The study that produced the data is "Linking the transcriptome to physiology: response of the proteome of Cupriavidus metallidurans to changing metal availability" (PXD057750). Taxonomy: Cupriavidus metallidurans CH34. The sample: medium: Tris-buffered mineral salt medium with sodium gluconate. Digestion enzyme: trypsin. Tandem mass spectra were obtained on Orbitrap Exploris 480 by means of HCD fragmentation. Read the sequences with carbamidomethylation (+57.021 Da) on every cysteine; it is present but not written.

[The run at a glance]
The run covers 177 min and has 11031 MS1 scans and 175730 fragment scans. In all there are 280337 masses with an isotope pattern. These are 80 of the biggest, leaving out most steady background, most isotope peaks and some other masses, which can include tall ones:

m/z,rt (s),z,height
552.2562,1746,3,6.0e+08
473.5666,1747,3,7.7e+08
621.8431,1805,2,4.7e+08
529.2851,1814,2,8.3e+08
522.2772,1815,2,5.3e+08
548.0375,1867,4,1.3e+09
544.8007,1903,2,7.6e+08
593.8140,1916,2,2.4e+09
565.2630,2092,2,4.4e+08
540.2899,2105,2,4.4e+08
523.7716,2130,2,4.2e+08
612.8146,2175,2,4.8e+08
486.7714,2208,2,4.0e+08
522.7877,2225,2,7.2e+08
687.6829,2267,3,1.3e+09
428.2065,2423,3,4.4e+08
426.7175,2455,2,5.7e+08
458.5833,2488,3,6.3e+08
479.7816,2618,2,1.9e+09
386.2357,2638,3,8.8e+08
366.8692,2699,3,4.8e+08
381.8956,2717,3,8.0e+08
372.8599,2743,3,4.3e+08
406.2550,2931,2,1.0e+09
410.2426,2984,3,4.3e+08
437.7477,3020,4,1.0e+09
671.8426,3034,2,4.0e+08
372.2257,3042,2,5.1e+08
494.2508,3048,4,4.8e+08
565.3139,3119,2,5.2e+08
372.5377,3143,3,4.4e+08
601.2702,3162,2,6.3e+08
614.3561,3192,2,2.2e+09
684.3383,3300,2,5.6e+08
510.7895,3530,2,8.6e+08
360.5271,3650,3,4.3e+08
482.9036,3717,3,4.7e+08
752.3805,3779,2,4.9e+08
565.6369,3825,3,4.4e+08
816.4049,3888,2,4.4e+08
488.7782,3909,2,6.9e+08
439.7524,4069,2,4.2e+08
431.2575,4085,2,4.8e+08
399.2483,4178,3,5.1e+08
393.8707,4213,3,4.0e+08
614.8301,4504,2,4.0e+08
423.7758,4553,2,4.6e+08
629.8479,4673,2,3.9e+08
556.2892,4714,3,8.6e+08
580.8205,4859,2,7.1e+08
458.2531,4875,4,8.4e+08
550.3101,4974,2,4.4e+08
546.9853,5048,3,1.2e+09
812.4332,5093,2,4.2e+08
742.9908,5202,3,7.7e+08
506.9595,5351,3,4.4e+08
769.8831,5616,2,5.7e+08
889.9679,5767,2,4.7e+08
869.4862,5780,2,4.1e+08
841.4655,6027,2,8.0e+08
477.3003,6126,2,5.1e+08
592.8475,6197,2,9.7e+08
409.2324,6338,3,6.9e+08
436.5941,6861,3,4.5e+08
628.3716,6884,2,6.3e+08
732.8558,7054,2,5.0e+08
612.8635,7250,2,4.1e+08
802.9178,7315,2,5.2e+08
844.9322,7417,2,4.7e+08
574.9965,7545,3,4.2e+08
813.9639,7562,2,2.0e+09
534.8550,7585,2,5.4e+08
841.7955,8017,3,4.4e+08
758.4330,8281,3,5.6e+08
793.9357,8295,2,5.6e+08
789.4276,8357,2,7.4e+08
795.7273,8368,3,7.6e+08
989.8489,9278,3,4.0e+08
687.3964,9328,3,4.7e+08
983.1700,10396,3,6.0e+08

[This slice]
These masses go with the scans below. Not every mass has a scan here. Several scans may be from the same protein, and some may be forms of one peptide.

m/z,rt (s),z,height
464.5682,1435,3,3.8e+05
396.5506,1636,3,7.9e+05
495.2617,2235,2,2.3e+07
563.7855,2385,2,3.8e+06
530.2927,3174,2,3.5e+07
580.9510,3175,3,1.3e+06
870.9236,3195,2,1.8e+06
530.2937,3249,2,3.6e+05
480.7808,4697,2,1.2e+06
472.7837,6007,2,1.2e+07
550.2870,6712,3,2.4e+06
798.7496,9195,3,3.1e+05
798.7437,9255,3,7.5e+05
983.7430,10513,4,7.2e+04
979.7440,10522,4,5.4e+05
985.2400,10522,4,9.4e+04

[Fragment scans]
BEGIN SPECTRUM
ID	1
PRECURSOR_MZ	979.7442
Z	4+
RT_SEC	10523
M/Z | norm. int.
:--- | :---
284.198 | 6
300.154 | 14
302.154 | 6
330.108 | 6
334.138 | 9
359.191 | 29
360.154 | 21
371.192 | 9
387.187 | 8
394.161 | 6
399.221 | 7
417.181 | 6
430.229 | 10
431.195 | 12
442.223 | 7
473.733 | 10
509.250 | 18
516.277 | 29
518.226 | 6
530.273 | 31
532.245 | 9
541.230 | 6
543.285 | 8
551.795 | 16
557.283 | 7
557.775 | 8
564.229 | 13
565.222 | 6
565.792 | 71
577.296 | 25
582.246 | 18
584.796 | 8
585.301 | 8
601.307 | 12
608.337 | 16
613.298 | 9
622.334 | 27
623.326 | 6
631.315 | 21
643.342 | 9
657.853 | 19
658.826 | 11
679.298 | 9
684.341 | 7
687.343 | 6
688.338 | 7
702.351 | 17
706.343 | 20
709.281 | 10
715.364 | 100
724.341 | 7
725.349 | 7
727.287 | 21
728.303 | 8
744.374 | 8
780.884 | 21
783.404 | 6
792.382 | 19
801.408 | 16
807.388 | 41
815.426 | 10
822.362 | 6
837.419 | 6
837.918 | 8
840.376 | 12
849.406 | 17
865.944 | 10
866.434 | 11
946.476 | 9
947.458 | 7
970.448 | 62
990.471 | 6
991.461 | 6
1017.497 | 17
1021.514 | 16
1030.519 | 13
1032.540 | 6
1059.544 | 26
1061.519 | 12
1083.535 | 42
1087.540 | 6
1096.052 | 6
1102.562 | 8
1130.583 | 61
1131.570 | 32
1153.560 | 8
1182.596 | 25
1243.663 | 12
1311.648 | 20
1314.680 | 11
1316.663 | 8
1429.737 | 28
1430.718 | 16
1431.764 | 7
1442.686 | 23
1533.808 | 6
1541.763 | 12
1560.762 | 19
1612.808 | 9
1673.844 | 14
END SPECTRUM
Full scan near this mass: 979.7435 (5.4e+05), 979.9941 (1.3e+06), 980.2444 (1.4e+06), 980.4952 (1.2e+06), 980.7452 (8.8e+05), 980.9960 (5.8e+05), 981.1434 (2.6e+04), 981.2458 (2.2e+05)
Ions assigned:
* 359.19 = y3
* 430.23 = y4
* 577.30 = y5
* 706.34 = y6
* 807.39 = y7
* 970.45 = y8
* 1083.54 = y9
* 1182.60 = y10
* 1311.65 = y11
* 1442.69 = y12
* 1541.76 = y13
* 1612.81 = y14
* 582.25 = b5
* 679.30 = b6
* 792.38 = b7
* 849.41 = b8
* 473.73 = b9++
* 1059.54 = b10
* 530.27 = b10++
* 1130.58 = b11
* 565.79 = b11++
* 1243.66 = b12
* 622.33 = b12++
* 1314.68 = b13
* 657.85 = b13++
* 1429.74 = b14
* 715.36 = b14++
* 1560.76 = b15
* 780.88 = b15++
* 1673.84 = b16
* 837.42 = b16++
* 865.94 = b17++
* 1030.52 = b20++
* 1096.05 = b21++
* 688.34 = y6-H2O
* 564.23 = b5-H2O
* 565.22 = b5-NH3
* 557.28 = b11-NH3++
* 1021.51 = b20-H2O++
* 1087.54 = b21-NH3++
* 284.20 = int IGL
* 300.15 = int LAD
* 302.15 = int MIG
* 334.14 = int FAD
* 371.19 = int ALAD
* 387.19 = int GLDT
* 394.16 = int YTE
* 399.22 = int IGLD
* 417.18 = int DMIG
* 431.20 = int LADM
* 541.23 = int YTEF
* 837.92 = b16++ M+1
Assignment: LGCNHPIGPLALADMIGLDTMLAVMEVLYTEFADPK [confident]

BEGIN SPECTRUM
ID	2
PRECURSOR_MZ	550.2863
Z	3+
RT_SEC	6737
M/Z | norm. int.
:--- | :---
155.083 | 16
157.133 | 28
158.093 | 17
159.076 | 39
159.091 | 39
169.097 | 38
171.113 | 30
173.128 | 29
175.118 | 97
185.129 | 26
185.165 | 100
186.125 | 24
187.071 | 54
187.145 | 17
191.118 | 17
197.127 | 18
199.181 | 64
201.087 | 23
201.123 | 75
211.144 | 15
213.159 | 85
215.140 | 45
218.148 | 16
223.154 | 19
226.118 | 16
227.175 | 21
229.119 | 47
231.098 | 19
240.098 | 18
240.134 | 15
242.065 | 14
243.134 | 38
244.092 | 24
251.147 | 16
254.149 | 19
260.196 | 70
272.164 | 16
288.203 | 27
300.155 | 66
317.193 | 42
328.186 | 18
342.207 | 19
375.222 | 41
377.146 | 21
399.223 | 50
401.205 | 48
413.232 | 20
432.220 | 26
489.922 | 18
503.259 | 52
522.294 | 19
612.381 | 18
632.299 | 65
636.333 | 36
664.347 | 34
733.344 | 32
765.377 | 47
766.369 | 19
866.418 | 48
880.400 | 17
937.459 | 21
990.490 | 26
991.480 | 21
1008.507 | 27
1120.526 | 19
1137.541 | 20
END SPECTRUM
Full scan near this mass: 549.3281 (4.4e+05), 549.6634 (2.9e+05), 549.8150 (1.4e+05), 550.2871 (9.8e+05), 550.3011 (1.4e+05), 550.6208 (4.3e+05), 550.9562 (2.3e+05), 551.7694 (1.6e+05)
Ions assigned:
* 260.20 = y2
* 375.22 = y3
* 522.29 = y4
* 636.33 = y5
* 765.38 = y6
* 866.42 = y7
* 937.46 = y8
* 1008.51 = y9
* 1137.54 = y10
* 187.07 = b2
* 300.16 = b3
* 399.22 = b4
* 990.49 = y9-H2O
* 991.48 = y9-NH3
* 1120.53 = y10-NH3
* 159.08 = a2
* 272.16 = a3
* 328.19 = int DIV
* 377.15 = int NFD
Assignment: ADIVIEAATENFDLK [confident]

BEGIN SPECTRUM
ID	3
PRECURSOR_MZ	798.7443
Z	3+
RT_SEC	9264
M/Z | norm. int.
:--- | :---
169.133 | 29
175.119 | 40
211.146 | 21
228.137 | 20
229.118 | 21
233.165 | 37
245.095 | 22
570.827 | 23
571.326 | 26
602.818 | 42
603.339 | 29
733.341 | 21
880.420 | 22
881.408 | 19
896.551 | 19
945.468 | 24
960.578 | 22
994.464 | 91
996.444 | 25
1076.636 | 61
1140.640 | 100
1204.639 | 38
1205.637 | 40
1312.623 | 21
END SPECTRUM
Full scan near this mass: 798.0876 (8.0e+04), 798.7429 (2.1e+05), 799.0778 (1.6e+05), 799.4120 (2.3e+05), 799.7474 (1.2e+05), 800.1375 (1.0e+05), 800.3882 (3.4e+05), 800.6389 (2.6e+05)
Ions assigned:
* 175.12 = y1
* 1204.64 = y10
* 602.82 = y10++
* 733.34 = b6
* 880.42 = b7
* 994.46 = b8
* 896.55 = y8-CH4SO
* 1140.64 = y10-CH4SO
* 570.83 = y10-CH4SO++
* 233.17 = a2
* 571.33 = y10-CH4SO++ M+1
* 1205.64 = y10 M+1
Assignment: FIGMHFFNPVPM(ox)M(ox)ALVELIR [fairly confident]

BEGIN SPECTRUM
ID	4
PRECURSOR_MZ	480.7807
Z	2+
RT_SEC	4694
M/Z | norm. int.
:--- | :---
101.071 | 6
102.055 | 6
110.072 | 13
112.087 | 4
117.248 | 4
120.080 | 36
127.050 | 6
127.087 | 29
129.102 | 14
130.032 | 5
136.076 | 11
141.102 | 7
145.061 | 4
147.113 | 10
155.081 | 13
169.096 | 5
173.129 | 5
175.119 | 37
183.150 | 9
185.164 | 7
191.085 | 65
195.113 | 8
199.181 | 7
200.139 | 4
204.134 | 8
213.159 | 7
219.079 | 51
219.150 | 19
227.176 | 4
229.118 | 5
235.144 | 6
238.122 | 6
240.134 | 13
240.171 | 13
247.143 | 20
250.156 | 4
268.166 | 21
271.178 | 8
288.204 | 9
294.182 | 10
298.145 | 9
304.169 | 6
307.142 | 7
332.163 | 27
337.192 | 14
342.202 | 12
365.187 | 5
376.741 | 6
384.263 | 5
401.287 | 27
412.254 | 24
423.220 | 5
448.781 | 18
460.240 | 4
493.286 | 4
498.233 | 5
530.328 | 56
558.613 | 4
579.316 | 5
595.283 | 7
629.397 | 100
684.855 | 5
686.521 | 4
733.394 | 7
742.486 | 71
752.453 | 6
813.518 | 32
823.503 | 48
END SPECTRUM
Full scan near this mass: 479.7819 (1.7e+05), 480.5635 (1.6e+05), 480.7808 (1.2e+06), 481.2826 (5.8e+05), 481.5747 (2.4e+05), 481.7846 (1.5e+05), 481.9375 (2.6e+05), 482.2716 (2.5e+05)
Ions assigned:
* 175.12 = y1
* 288.20 = y2
* 401.29 = y3
* 530.33 = y4
* 629.40 = y5
* 742.49 = y6
* 813.52 = y7
* 219.08 = b2
* 332.16 = b3
* 271.18 = y2-NH3
* 384.26 = y3-NH3
* 155.08 = b2-CH4SO
* 268.17 = b3-CH4SO
* 191.09 = a2
* 304.17 = a3
* 448.78 = precursor-CH4SO++
* 185.16 = int LV-CO
* 199.18 = int LI-CO
* 213.16 = int LV
* 227.18 = int LI
* 229.12 = int VE
* 342.20 = int LVE
* 102.06 = Imm-E
* 112.09 = Imm-R-NH3
Assignment: M(ox)ALVELIR [confident]

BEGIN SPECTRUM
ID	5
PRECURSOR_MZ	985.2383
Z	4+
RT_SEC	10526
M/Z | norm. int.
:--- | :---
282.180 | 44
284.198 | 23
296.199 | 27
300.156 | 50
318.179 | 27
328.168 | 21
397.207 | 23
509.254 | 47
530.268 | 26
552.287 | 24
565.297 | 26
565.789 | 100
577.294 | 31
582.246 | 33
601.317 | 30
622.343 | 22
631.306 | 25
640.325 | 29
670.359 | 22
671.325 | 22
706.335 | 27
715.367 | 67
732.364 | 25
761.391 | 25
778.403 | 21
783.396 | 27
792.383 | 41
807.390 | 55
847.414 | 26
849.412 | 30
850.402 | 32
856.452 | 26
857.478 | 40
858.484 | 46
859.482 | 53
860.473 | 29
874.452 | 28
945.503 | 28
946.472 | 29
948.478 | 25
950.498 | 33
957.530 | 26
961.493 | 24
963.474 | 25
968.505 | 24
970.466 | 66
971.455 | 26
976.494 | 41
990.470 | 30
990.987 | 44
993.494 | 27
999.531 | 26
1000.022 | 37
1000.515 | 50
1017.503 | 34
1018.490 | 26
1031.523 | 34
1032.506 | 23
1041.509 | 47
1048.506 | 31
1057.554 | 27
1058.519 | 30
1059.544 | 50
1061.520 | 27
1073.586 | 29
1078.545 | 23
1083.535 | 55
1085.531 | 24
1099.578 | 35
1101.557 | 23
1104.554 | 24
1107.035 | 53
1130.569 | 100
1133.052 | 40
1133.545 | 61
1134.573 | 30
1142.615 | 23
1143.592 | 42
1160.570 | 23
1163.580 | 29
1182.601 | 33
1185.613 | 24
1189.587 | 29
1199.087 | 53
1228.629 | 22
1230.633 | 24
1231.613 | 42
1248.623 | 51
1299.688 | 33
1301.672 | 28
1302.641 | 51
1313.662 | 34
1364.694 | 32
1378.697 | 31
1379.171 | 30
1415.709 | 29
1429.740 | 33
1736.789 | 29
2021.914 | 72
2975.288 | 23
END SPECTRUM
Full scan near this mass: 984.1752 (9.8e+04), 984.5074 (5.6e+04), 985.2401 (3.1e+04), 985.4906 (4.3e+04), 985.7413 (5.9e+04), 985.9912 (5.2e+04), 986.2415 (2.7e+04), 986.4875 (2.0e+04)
Relative to scan 1, the neutral mass is about 21.98 Da heavier. Recurring here: that scan's b14, b14++, y5, y6, y7, y8, y9 and y10. Moved by the same mass, divided by the ion's charge: that scan's b20++ to 1041.51, b21++ to 1107.04.
Ions assigned:
* 577.29 = y5
* 706.34 = y6
* 807.39 = y7
* 970.47 = y8
* 1083.54 = y9
* 1182.60 = y10
* 1104.55 = y19++
* 1133.05 = y20++
* 1189.59 = y21++
* 582.25 = b5
* 792.38 = b7
* 849.41 = b8
* 946.47 = b9
* 1059.54 = b10
* 530.27 = b10++
* 1130.57 = b11
* 565.79 = b11++
* 622.34 = b12++
* 1429.74 = b14
* 715.37 = b14++
* 990.99 = b19++
* 1041.51 = b20++
* 1107.04 = b21++
* 1163.58 = b22++
* 1199.09 = b23++
* 1248.62 = b24++
* 1032.51 = b20-H2O++
* 282.18 = int PLA
* 284.20 = int IGL
* 300.16 = int LAD
* 1133.55 = y20++ M+1
Assignment: LGCNHPIGPLALADMIGLDTMLAVMEVLYTEFADPK plus a sodium ion in place of a proton (+21.982 Da), site not determined [fairly confident]

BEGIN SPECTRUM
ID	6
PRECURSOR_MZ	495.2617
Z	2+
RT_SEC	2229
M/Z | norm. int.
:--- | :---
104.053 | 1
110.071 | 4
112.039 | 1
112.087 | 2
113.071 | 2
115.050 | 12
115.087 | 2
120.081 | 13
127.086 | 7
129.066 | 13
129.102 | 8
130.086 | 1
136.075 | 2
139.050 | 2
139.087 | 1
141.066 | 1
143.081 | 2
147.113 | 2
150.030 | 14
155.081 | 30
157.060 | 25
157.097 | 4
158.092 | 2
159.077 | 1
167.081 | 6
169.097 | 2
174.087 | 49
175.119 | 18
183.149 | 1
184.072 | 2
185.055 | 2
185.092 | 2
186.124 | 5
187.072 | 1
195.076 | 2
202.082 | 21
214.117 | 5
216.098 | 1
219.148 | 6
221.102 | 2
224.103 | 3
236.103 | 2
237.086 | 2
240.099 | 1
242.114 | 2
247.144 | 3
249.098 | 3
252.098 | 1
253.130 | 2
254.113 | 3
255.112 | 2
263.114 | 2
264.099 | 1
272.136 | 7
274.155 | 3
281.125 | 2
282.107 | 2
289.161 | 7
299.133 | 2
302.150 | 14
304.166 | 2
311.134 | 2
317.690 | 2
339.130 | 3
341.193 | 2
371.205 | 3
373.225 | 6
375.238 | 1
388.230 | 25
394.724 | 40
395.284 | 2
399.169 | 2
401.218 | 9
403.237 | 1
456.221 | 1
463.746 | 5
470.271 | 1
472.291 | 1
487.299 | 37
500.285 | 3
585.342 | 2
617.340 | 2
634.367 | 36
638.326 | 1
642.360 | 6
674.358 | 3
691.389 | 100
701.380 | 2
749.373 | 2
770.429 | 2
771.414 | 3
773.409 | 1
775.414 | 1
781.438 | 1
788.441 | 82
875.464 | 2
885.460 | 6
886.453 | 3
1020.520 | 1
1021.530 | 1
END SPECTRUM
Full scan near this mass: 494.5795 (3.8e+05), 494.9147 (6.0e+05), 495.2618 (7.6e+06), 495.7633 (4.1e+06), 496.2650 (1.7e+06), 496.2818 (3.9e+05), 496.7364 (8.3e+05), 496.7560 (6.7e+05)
Ions assigned:
* 175.12 = y1
* 289.16 = y2
* 388.23 = y3
* 487.30 = y4
* 634.37 = y5
* 317.69 = y5++
* 691.39 = y6
* 788.44 = y7
* 394.72 = y7++
* 202.08 = b2
* 299.13 = b3
* 158.09 = y1-NH3
* 272.14 = y2-NH3
* 371.21 = y3-NH3
* 470.27 = y4-NH3
* 617.34 = y5-NH3
* 674.36 = y6-NH3
* 771.41 = y7-NH3
* 184.07 = b2-H2O
* 185.06 = b2-NH3
* 281.13 = b3-H2O
* 282.11 = b3-NH3
* 339.13 = b4-NH3
* 174.09 = a2
* 127.09 = int PG-CO
* 155.08 = int PG
* 157.10 = int SP-CO
* 167.08 = int SP-H2O
* 185.09 = int SP
* 186.12 = int VN-CO
* 214.12 = int VN
* 219.15 = int FV-CO
* 224.10 = int SPG-H2O
* 242.11 = int SPG
* 247.14 = int FV
* 302.15 = int PGF
* 304.17 = int GFV
* 401.22 = int PGFV
* 403.24 = int GFVV
* 500.29 = int PGFVV
* 112.09 = Imm-R-NH3
* 120.08 = Imm-F
Assignment: NSPGFVVNR [confident]

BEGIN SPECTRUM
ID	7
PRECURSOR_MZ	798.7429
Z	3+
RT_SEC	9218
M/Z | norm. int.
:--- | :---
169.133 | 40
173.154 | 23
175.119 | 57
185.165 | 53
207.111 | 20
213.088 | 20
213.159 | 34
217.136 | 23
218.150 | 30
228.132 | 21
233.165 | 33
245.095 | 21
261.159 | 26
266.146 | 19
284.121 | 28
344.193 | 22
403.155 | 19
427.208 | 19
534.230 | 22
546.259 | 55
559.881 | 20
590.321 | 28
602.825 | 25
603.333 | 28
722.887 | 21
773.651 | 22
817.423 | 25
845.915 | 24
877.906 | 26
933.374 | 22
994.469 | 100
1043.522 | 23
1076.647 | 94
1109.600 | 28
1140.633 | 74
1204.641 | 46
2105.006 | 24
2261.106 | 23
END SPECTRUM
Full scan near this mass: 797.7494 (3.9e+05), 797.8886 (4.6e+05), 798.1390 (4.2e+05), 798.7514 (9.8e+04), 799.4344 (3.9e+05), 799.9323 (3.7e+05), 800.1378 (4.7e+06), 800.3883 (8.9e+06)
Same precursor as scan 3. Recurring here: that scan's b8, y1, y10 and y10++.
Ions assigned:
* 175.12 = y1
* 1204.64 = y10
* 602.83 = y10++
* 261.16 = b2
* 994.47 = b8
* 546.26 = b9++
* 233.17 = a2
Assignment: FIGMHFFNPVPM(ox)M(ox)ALVELIR [fairly confident]

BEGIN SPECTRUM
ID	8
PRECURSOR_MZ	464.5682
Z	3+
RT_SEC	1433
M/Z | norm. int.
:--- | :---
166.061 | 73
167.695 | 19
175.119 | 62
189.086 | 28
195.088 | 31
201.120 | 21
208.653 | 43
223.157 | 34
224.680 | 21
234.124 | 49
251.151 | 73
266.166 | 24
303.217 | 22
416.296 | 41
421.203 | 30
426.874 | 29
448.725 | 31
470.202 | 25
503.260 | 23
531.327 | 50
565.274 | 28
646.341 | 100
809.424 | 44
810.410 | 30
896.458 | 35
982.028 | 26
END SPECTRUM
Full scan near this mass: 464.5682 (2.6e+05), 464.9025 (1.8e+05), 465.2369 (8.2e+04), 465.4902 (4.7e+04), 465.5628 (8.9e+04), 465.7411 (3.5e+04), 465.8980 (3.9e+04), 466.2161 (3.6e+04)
Ions assigned:
* 175.12 = y1
* 303.22 = y2
* 416.30 = y3
* 208.65 = y3++
* 531.33 = y4
* 266.17 = y4++
* 646.34 = y5
* 809.42 = y6
* 896.46 = y7
* 448.73 = y7++
* 426.87 = y11+++
* 251.15 = b2
* 565.27 = b6-H2O
* 223.16 = a2
* 189.09 = int ST
* 195.09 = int HG
Assignment: IHGSTSYDDLKR [confident]

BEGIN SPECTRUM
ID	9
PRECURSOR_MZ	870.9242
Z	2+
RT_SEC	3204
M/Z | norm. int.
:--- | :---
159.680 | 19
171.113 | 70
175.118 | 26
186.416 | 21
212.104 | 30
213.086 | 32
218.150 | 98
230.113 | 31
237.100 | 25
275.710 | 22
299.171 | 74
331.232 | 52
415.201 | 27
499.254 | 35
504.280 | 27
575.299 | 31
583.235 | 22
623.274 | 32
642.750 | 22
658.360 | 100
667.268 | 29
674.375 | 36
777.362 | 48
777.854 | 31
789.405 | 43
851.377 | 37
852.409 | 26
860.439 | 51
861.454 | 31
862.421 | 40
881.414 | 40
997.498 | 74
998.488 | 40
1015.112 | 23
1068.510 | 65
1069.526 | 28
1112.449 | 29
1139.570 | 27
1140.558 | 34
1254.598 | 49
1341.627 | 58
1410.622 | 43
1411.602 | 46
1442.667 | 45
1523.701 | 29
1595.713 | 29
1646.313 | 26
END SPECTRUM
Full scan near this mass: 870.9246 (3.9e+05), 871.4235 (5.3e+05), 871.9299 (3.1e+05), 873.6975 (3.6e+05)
Ions assigned:
* 218.15 = y2
* 331.23 = y3
* 575.30 = y5
* 674.38 = y6
* 789.41 = y7
* 860.44 = y8
* 997.50 = y9
* 499.25 = y9++
* 1139.57 = y11
* 1254.60 = y12
* 1341.63 = y13
* 1442.67 = y14
* 171.11 = b2
* 299.17 = b3
* 881.41 = b9
* 1410.62 = b14
* 1523.70 = b15
* 777.36 = y15-NH3++
* 862.42 = precursor-NH3++
* 212.10 = int QT-H2O
* 230.11 = int QT
Assignment: GLQTSDAAHADVEDLAK [confident]

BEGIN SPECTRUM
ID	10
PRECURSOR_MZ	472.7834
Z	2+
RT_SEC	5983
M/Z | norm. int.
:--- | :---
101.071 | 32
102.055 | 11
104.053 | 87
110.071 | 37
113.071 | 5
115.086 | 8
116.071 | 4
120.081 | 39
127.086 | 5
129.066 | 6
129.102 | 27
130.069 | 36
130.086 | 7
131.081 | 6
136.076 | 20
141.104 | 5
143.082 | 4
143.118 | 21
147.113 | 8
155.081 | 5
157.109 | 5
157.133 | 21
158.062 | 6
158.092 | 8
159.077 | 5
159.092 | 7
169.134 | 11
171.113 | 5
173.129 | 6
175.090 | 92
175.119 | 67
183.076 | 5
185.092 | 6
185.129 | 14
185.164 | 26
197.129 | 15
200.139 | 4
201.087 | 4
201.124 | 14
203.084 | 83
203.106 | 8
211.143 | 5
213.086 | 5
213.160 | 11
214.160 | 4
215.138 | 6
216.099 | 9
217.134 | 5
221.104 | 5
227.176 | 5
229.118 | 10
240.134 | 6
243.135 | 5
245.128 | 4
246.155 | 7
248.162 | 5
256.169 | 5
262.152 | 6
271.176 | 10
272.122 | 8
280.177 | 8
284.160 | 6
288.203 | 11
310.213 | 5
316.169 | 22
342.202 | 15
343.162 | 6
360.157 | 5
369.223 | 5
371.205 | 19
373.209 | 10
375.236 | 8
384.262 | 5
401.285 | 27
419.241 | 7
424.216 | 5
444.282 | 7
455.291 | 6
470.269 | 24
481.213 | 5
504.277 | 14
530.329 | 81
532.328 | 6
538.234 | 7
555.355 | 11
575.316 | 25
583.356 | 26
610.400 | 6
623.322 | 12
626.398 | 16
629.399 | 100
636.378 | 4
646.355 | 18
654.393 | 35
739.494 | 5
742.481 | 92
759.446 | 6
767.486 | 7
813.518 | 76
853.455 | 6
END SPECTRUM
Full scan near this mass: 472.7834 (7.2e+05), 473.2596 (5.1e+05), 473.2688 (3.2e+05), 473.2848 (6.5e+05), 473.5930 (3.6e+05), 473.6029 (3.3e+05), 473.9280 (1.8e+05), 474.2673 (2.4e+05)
Compared with scan 4, this peptide measures about 15.99 Da lighter. Shared peaks include that scan's y1, y2, y3, y4, y5, y6 and y7. Shifted by that mass: that scan's b2 to 203.08, b3 to 316.17.
Ions assigned:
* 175.12 = y1
* 288.20 = y2
* 401.29 = y3
* 530.33 = y4
* 629.40 = y5
* 742.48 = y6
* 813.52 = y7
* 203.08 = b2
* 316.17 = b3
* 157.11 = y1-H2O
* 158.09 = y1-NH3
* 271.18 = y2-NH3
* 384.26 = y3-NH3
* 175.09 = a2
* 157.13 = int AL-CO
* 185.13 = int AL
* 185.16 = int LV-CO
* 201.12 = int VE-CO
* 213.16 = int LV
* 215.14 = int EL-CO
* 227.18 = int LI
* 229.12 = int VE
* 243.14 = int EL
* 342.20 = int LVE
* 102.06 = Imm-E
* 104.05 = Imm-M
Assignment: MALVELIR [confident]

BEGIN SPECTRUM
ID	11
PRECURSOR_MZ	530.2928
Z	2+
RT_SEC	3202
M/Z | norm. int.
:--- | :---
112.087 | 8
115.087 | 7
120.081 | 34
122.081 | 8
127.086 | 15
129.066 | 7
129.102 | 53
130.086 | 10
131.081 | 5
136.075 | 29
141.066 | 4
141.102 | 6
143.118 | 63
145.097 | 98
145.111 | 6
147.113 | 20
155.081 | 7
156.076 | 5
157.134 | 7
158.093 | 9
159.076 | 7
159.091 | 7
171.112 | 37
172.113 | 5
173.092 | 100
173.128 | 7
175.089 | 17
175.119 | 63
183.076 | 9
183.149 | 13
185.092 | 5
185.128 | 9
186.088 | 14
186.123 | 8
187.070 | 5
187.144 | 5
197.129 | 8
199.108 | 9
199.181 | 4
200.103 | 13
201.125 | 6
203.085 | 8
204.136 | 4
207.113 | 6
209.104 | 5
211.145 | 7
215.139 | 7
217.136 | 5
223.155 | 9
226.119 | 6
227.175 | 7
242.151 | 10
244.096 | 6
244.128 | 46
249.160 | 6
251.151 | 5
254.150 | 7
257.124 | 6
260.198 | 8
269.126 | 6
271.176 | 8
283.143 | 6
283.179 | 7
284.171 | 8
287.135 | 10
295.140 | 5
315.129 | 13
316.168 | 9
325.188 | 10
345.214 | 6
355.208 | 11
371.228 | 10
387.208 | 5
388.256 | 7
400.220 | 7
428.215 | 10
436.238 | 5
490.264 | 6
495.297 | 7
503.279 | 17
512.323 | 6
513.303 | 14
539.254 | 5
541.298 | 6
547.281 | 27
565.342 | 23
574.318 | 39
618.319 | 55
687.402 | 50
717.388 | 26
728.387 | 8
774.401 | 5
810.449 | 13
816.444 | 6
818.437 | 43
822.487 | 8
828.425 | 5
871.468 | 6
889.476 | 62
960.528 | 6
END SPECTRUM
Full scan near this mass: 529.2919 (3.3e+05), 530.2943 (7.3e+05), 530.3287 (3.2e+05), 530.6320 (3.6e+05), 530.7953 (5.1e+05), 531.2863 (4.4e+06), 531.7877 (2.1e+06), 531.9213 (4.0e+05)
Ions assigned:
* 175.12 = y1
* 490.26 = y4
* 547.28 = y5
* 618.32 = y6
* 717.39 = y7
* 818.44 = y8
* 889.48 = y9
* 171.11 = b2
* 242.15 = b3
* 513.30 = b6
* 158.09 = y1-NH3
* 871.47 = y9-H2O
* 436.24 = y9-H2O++
* 325.19 = b4-H2O
* 495.30 = b6-H2O
* 143.12 = a2
* 112.09 = Imm-R-NH3
Assignment: GIATVAGSLDR [confident]
Looks chimeric with: TAAMLADQLK, charge 2, m/z 531.29; its peaks: y1 147.11, b2 173.09, b3 244.13, y2 260.20, y3 388.26, y4 503.28, y5 574.32, y6 687.40

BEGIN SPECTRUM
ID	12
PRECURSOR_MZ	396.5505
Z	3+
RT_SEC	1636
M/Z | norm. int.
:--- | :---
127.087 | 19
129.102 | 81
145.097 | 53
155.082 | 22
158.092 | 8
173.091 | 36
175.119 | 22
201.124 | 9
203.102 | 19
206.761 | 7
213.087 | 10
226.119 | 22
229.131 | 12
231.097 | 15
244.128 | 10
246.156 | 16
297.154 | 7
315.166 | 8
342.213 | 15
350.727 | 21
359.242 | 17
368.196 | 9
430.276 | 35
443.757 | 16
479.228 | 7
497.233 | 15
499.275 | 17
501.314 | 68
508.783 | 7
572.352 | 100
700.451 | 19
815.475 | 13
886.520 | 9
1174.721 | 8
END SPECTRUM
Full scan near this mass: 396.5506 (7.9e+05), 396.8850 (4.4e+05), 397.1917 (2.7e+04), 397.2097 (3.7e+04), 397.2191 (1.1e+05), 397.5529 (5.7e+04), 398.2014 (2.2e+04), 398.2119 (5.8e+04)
Ions assigned:
* 175.12 = y1
* 246.16 = y2
* 359.24 = y3
* 430.28 = y4
* 501.31 = y5
* 572.35 = y6
* 700.45 = y7
* 350.73 = y7++
* 815.48 = y8
* 886.52 = y9
* 443.76 = y9++
* 173.09 = b2
* 158.09 = y1-NH3
* 229.13 = y2-NH3
* 342.21 = y3-NH3
* 499.28 = y10-H2O++
* 155.08 = b2-H2O
* 145.10 = a2
* 203.10 = int TE-CO
* 213.09 = int TE-H2O
* 231.10 = int TE
* 244.13 = int DK
* 315.17 = int ADK
Assignment: ATEADKAAALAR [confident]

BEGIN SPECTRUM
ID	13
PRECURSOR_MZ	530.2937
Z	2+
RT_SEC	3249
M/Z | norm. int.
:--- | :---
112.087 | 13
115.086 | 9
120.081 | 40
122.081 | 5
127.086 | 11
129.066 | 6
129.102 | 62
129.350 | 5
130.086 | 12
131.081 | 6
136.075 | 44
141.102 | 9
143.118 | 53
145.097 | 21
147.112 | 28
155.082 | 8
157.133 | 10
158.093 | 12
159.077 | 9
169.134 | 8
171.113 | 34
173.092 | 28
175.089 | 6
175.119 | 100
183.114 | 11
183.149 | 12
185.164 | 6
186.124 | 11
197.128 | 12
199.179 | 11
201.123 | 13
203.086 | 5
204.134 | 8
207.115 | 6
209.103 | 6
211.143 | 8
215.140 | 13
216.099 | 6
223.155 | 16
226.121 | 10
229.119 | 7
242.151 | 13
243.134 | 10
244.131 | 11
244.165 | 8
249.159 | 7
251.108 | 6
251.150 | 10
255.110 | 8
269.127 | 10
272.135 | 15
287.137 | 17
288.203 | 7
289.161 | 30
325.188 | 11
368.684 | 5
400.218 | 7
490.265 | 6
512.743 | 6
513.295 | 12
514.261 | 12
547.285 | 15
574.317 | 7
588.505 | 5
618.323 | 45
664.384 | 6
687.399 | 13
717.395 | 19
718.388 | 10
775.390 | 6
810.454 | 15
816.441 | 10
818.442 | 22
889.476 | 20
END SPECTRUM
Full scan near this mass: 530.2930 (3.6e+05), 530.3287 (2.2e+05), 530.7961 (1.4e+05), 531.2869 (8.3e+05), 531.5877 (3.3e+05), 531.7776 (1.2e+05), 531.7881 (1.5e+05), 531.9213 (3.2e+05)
The same precursor as scan 11. Shared peaks include scan 11's b6, y1, y4, y5, y6, y7, y8 and y9.
Ions assigned:
* 175.12 = y1
* 490.27 = y4
* 547.29 = y5
* 618.32 = y6
* 717.40 = y7
* 818.44 = y8
* 889.48 = y9
* 171.11 = b2
* 242.15 = b3
* 513.30 = b6
* 158.09 = y1-NH3
* 272.14 = y2-H2O
* 325.19 = b4-H2O
* 143.12 = a2
* 216.10 = int AGS
* 112.09 = Imm-R-NH3
Assignment: GIATVAGSLDR [confident]

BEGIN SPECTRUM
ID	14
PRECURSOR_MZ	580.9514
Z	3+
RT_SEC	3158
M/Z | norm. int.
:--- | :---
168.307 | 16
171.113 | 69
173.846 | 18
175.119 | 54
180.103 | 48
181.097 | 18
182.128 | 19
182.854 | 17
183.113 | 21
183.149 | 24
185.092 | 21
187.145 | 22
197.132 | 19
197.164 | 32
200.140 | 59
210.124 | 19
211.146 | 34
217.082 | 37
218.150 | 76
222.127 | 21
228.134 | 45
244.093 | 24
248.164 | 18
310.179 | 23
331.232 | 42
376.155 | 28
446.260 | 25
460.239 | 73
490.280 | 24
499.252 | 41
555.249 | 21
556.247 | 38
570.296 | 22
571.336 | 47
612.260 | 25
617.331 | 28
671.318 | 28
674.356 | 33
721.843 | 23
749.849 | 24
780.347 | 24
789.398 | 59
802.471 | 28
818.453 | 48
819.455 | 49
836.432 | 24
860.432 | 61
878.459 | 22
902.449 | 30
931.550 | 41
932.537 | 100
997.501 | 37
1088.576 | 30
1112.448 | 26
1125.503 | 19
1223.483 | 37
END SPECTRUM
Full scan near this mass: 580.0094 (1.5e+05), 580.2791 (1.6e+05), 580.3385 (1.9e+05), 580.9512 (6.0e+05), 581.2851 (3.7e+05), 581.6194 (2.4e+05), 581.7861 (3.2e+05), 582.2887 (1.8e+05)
The same neutral mass as scan 9, at another charge. Recurring here: scan 9's b2, y2, y3, y7, y8, y9 and y9++.
Ions assigned:
* 218.15 = y2
* 331.23 = y3
* 446.26 = y4
* 789.40 = y7
* 860.43 = y8
* 997.50 = y9
* 499.25 = y9++
* 570.30 = y11++
* 671.32 = y13++
* 721.84 = y14++
* 171.11 = b2
* 200.14 = y2-H2O
Assignment: GLQTSDAAHADVEDLAK [confident]

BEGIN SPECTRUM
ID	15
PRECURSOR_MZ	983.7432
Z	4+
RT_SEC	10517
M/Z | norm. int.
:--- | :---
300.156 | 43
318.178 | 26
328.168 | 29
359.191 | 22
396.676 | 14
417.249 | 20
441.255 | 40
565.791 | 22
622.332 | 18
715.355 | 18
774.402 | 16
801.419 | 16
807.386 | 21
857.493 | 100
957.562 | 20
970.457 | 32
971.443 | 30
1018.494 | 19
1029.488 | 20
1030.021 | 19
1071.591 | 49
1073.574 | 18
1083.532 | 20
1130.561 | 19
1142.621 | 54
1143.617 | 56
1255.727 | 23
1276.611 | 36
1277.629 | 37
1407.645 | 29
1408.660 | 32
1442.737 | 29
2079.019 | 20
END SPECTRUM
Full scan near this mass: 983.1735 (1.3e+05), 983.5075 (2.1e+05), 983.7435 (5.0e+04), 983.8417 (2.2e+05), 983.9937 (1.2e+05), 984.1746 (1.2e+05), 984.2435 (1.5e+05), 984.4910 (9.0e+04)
Ions assigned:
* 359.19 = y3
* 807.39 = y7
* 970.46 = y8
* 1083.53 = y9
* 565.79 = b11++
* 622.33 = b12++
Assignment: LGCNHPIGPLALADMIGLDTMLAVM(ox)EVLYTEFADPK [doubtful] / LGCNHPIGPLALADMIGLDTM(ox)LAVMEVLYTEFADPK [doubtful] / LGCNHPIGPLALADM(ox)IGLDTMLAVMEVLYTEFADPK [doubtful]
The doubt is over which residue is modified.
Looks chimeric with: NLGFDPLKDFEMVGEIADVPMVLVGNK, charge 3, m/z 983.17; its peaks: y3 318.18, y8 857.49, y11 1142.62, b11 1276.61

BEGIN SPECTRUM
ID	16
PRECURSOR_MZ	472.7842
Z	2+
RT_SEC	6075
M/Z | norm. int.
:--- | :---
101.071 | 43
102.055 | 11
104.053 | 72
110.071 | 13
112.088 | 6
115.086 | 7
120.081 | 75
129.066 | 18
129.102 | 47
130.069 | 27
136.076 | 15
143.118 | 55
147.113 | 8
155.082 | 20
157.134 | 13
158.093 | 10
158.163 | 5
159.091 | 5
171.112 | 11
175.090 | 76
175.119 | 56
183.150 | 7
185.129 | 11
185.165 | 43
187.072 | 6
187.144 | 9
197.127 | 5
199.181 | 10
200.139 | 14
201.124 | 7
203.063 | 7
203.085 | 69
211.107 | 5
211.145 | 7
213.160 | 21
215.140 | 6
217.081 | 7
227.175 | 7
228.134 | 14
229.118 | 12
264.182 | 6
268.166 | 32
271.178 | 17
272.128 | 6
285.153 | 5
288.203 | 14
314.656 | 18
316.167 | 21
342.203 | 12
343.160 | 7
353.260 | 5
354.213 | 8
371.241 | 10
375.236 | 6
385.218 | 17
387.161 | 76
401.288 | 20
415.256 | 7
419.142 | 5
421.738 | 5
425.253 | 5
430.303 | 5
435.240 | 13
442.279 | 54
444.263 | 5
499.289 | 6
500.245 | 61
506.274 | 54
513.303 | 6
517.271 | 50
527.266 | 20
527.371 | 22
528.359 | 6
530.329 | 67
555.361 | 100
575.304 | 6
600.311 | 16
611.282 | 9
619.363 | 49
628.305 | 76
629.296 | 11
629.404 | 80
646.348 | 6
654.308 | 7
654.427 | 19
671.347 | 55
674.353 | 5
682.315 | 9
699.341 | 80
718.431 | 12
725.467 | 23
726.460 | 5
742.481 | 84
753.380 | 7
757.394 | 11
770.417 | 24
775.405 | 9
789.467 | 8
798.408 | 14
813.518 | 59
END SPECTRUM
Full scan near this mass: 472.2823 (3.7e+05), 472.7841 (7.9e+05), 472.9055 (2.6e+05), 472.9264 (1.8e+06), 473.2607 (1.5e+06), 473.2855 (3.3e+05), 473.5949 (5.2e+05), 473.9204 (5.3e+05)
The same precursor as scan 10, but 2 min later. The peaks in common include scan 10's b3, y1, y2, y3, y4, y5, y6 and y7.
Ions assigned:
* 175.12 = y1
* 288.20 = y2
* 401.29 = y3
* 530.33 = y4
* 629.40 = y5
* 742.48 = y6
* 813.52 = y7
* 203.09 = b2
* 316.17 = b3
* 158.09 = y1-NH3
* 271.18 = y2-NH3
* 513.30 = y4-NH3
* 175.09 = a2
* 342.20 = int LVE
* 102.06 = Imm-E
* 104.05 = Imm-M
* 112.09 = Imm-R-NH3
Assignment: MALVELIR [confident]

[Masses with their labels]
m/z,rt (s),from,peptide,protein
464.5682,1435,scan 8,IHGSTSYDDLKR,hbdA
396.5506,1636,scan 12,ATEADKAAALAR,hbdA
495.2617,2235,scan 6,NSPGFVVNR,hbdA
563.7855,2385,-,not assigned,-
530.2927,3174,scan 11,GIATVAGSLDR,hbdA
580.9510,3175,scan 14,GLQTSDAAHADVEDLAK,hbdA
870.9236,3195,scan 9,GLQTSDAAHADVEDLAK,hbdA
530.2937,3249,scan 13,GIATVAGSLDR,hbdA
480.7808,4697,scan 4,M(ox)ALVELIR,hbdA
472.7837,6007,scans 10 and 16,MALVELIR,hbdA
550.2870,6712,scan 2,ADIVIEAATENFDLK,hbdA
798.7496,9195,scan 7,FIGMHFFNPVPM(ox)M(ox)ALVELIR,hbdA
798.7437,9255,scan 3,FIGMHFFNPVPM(ox)M(ox)ALVELIR,hbdA
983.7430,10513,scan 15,LGCNHPIGPLALADMIGLDTMLAVM(ox)EVLYTEFADPK (only a guess),"hbdA, if the peptide is right"
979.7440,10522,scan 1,LGCNHPIGPLALADMIGLDTMLAVMEVLYTEFADPK,hbdA
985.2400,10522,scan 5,"LGCNHPIGPLALADMIGLDTMLAVMEVLYTEFADPK, carrying a sodium ion in place of a proton (+21.982 Da) at an undetermined site",hbdA

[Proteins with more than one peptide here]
- Scans 1, 2, 3, 4, 5, 6, 7, 8, 9, 10, 11, 12, 13, 14 and 16: 9 peptides of 3-hydroxybutyryl-CoA dehydrogenase (hbdA, Q1LRX8). These scans cover residues 42-52, 59-97, 136-172, 183-191 and 220-255 of its 284 residues. Scan 15 may belong here too.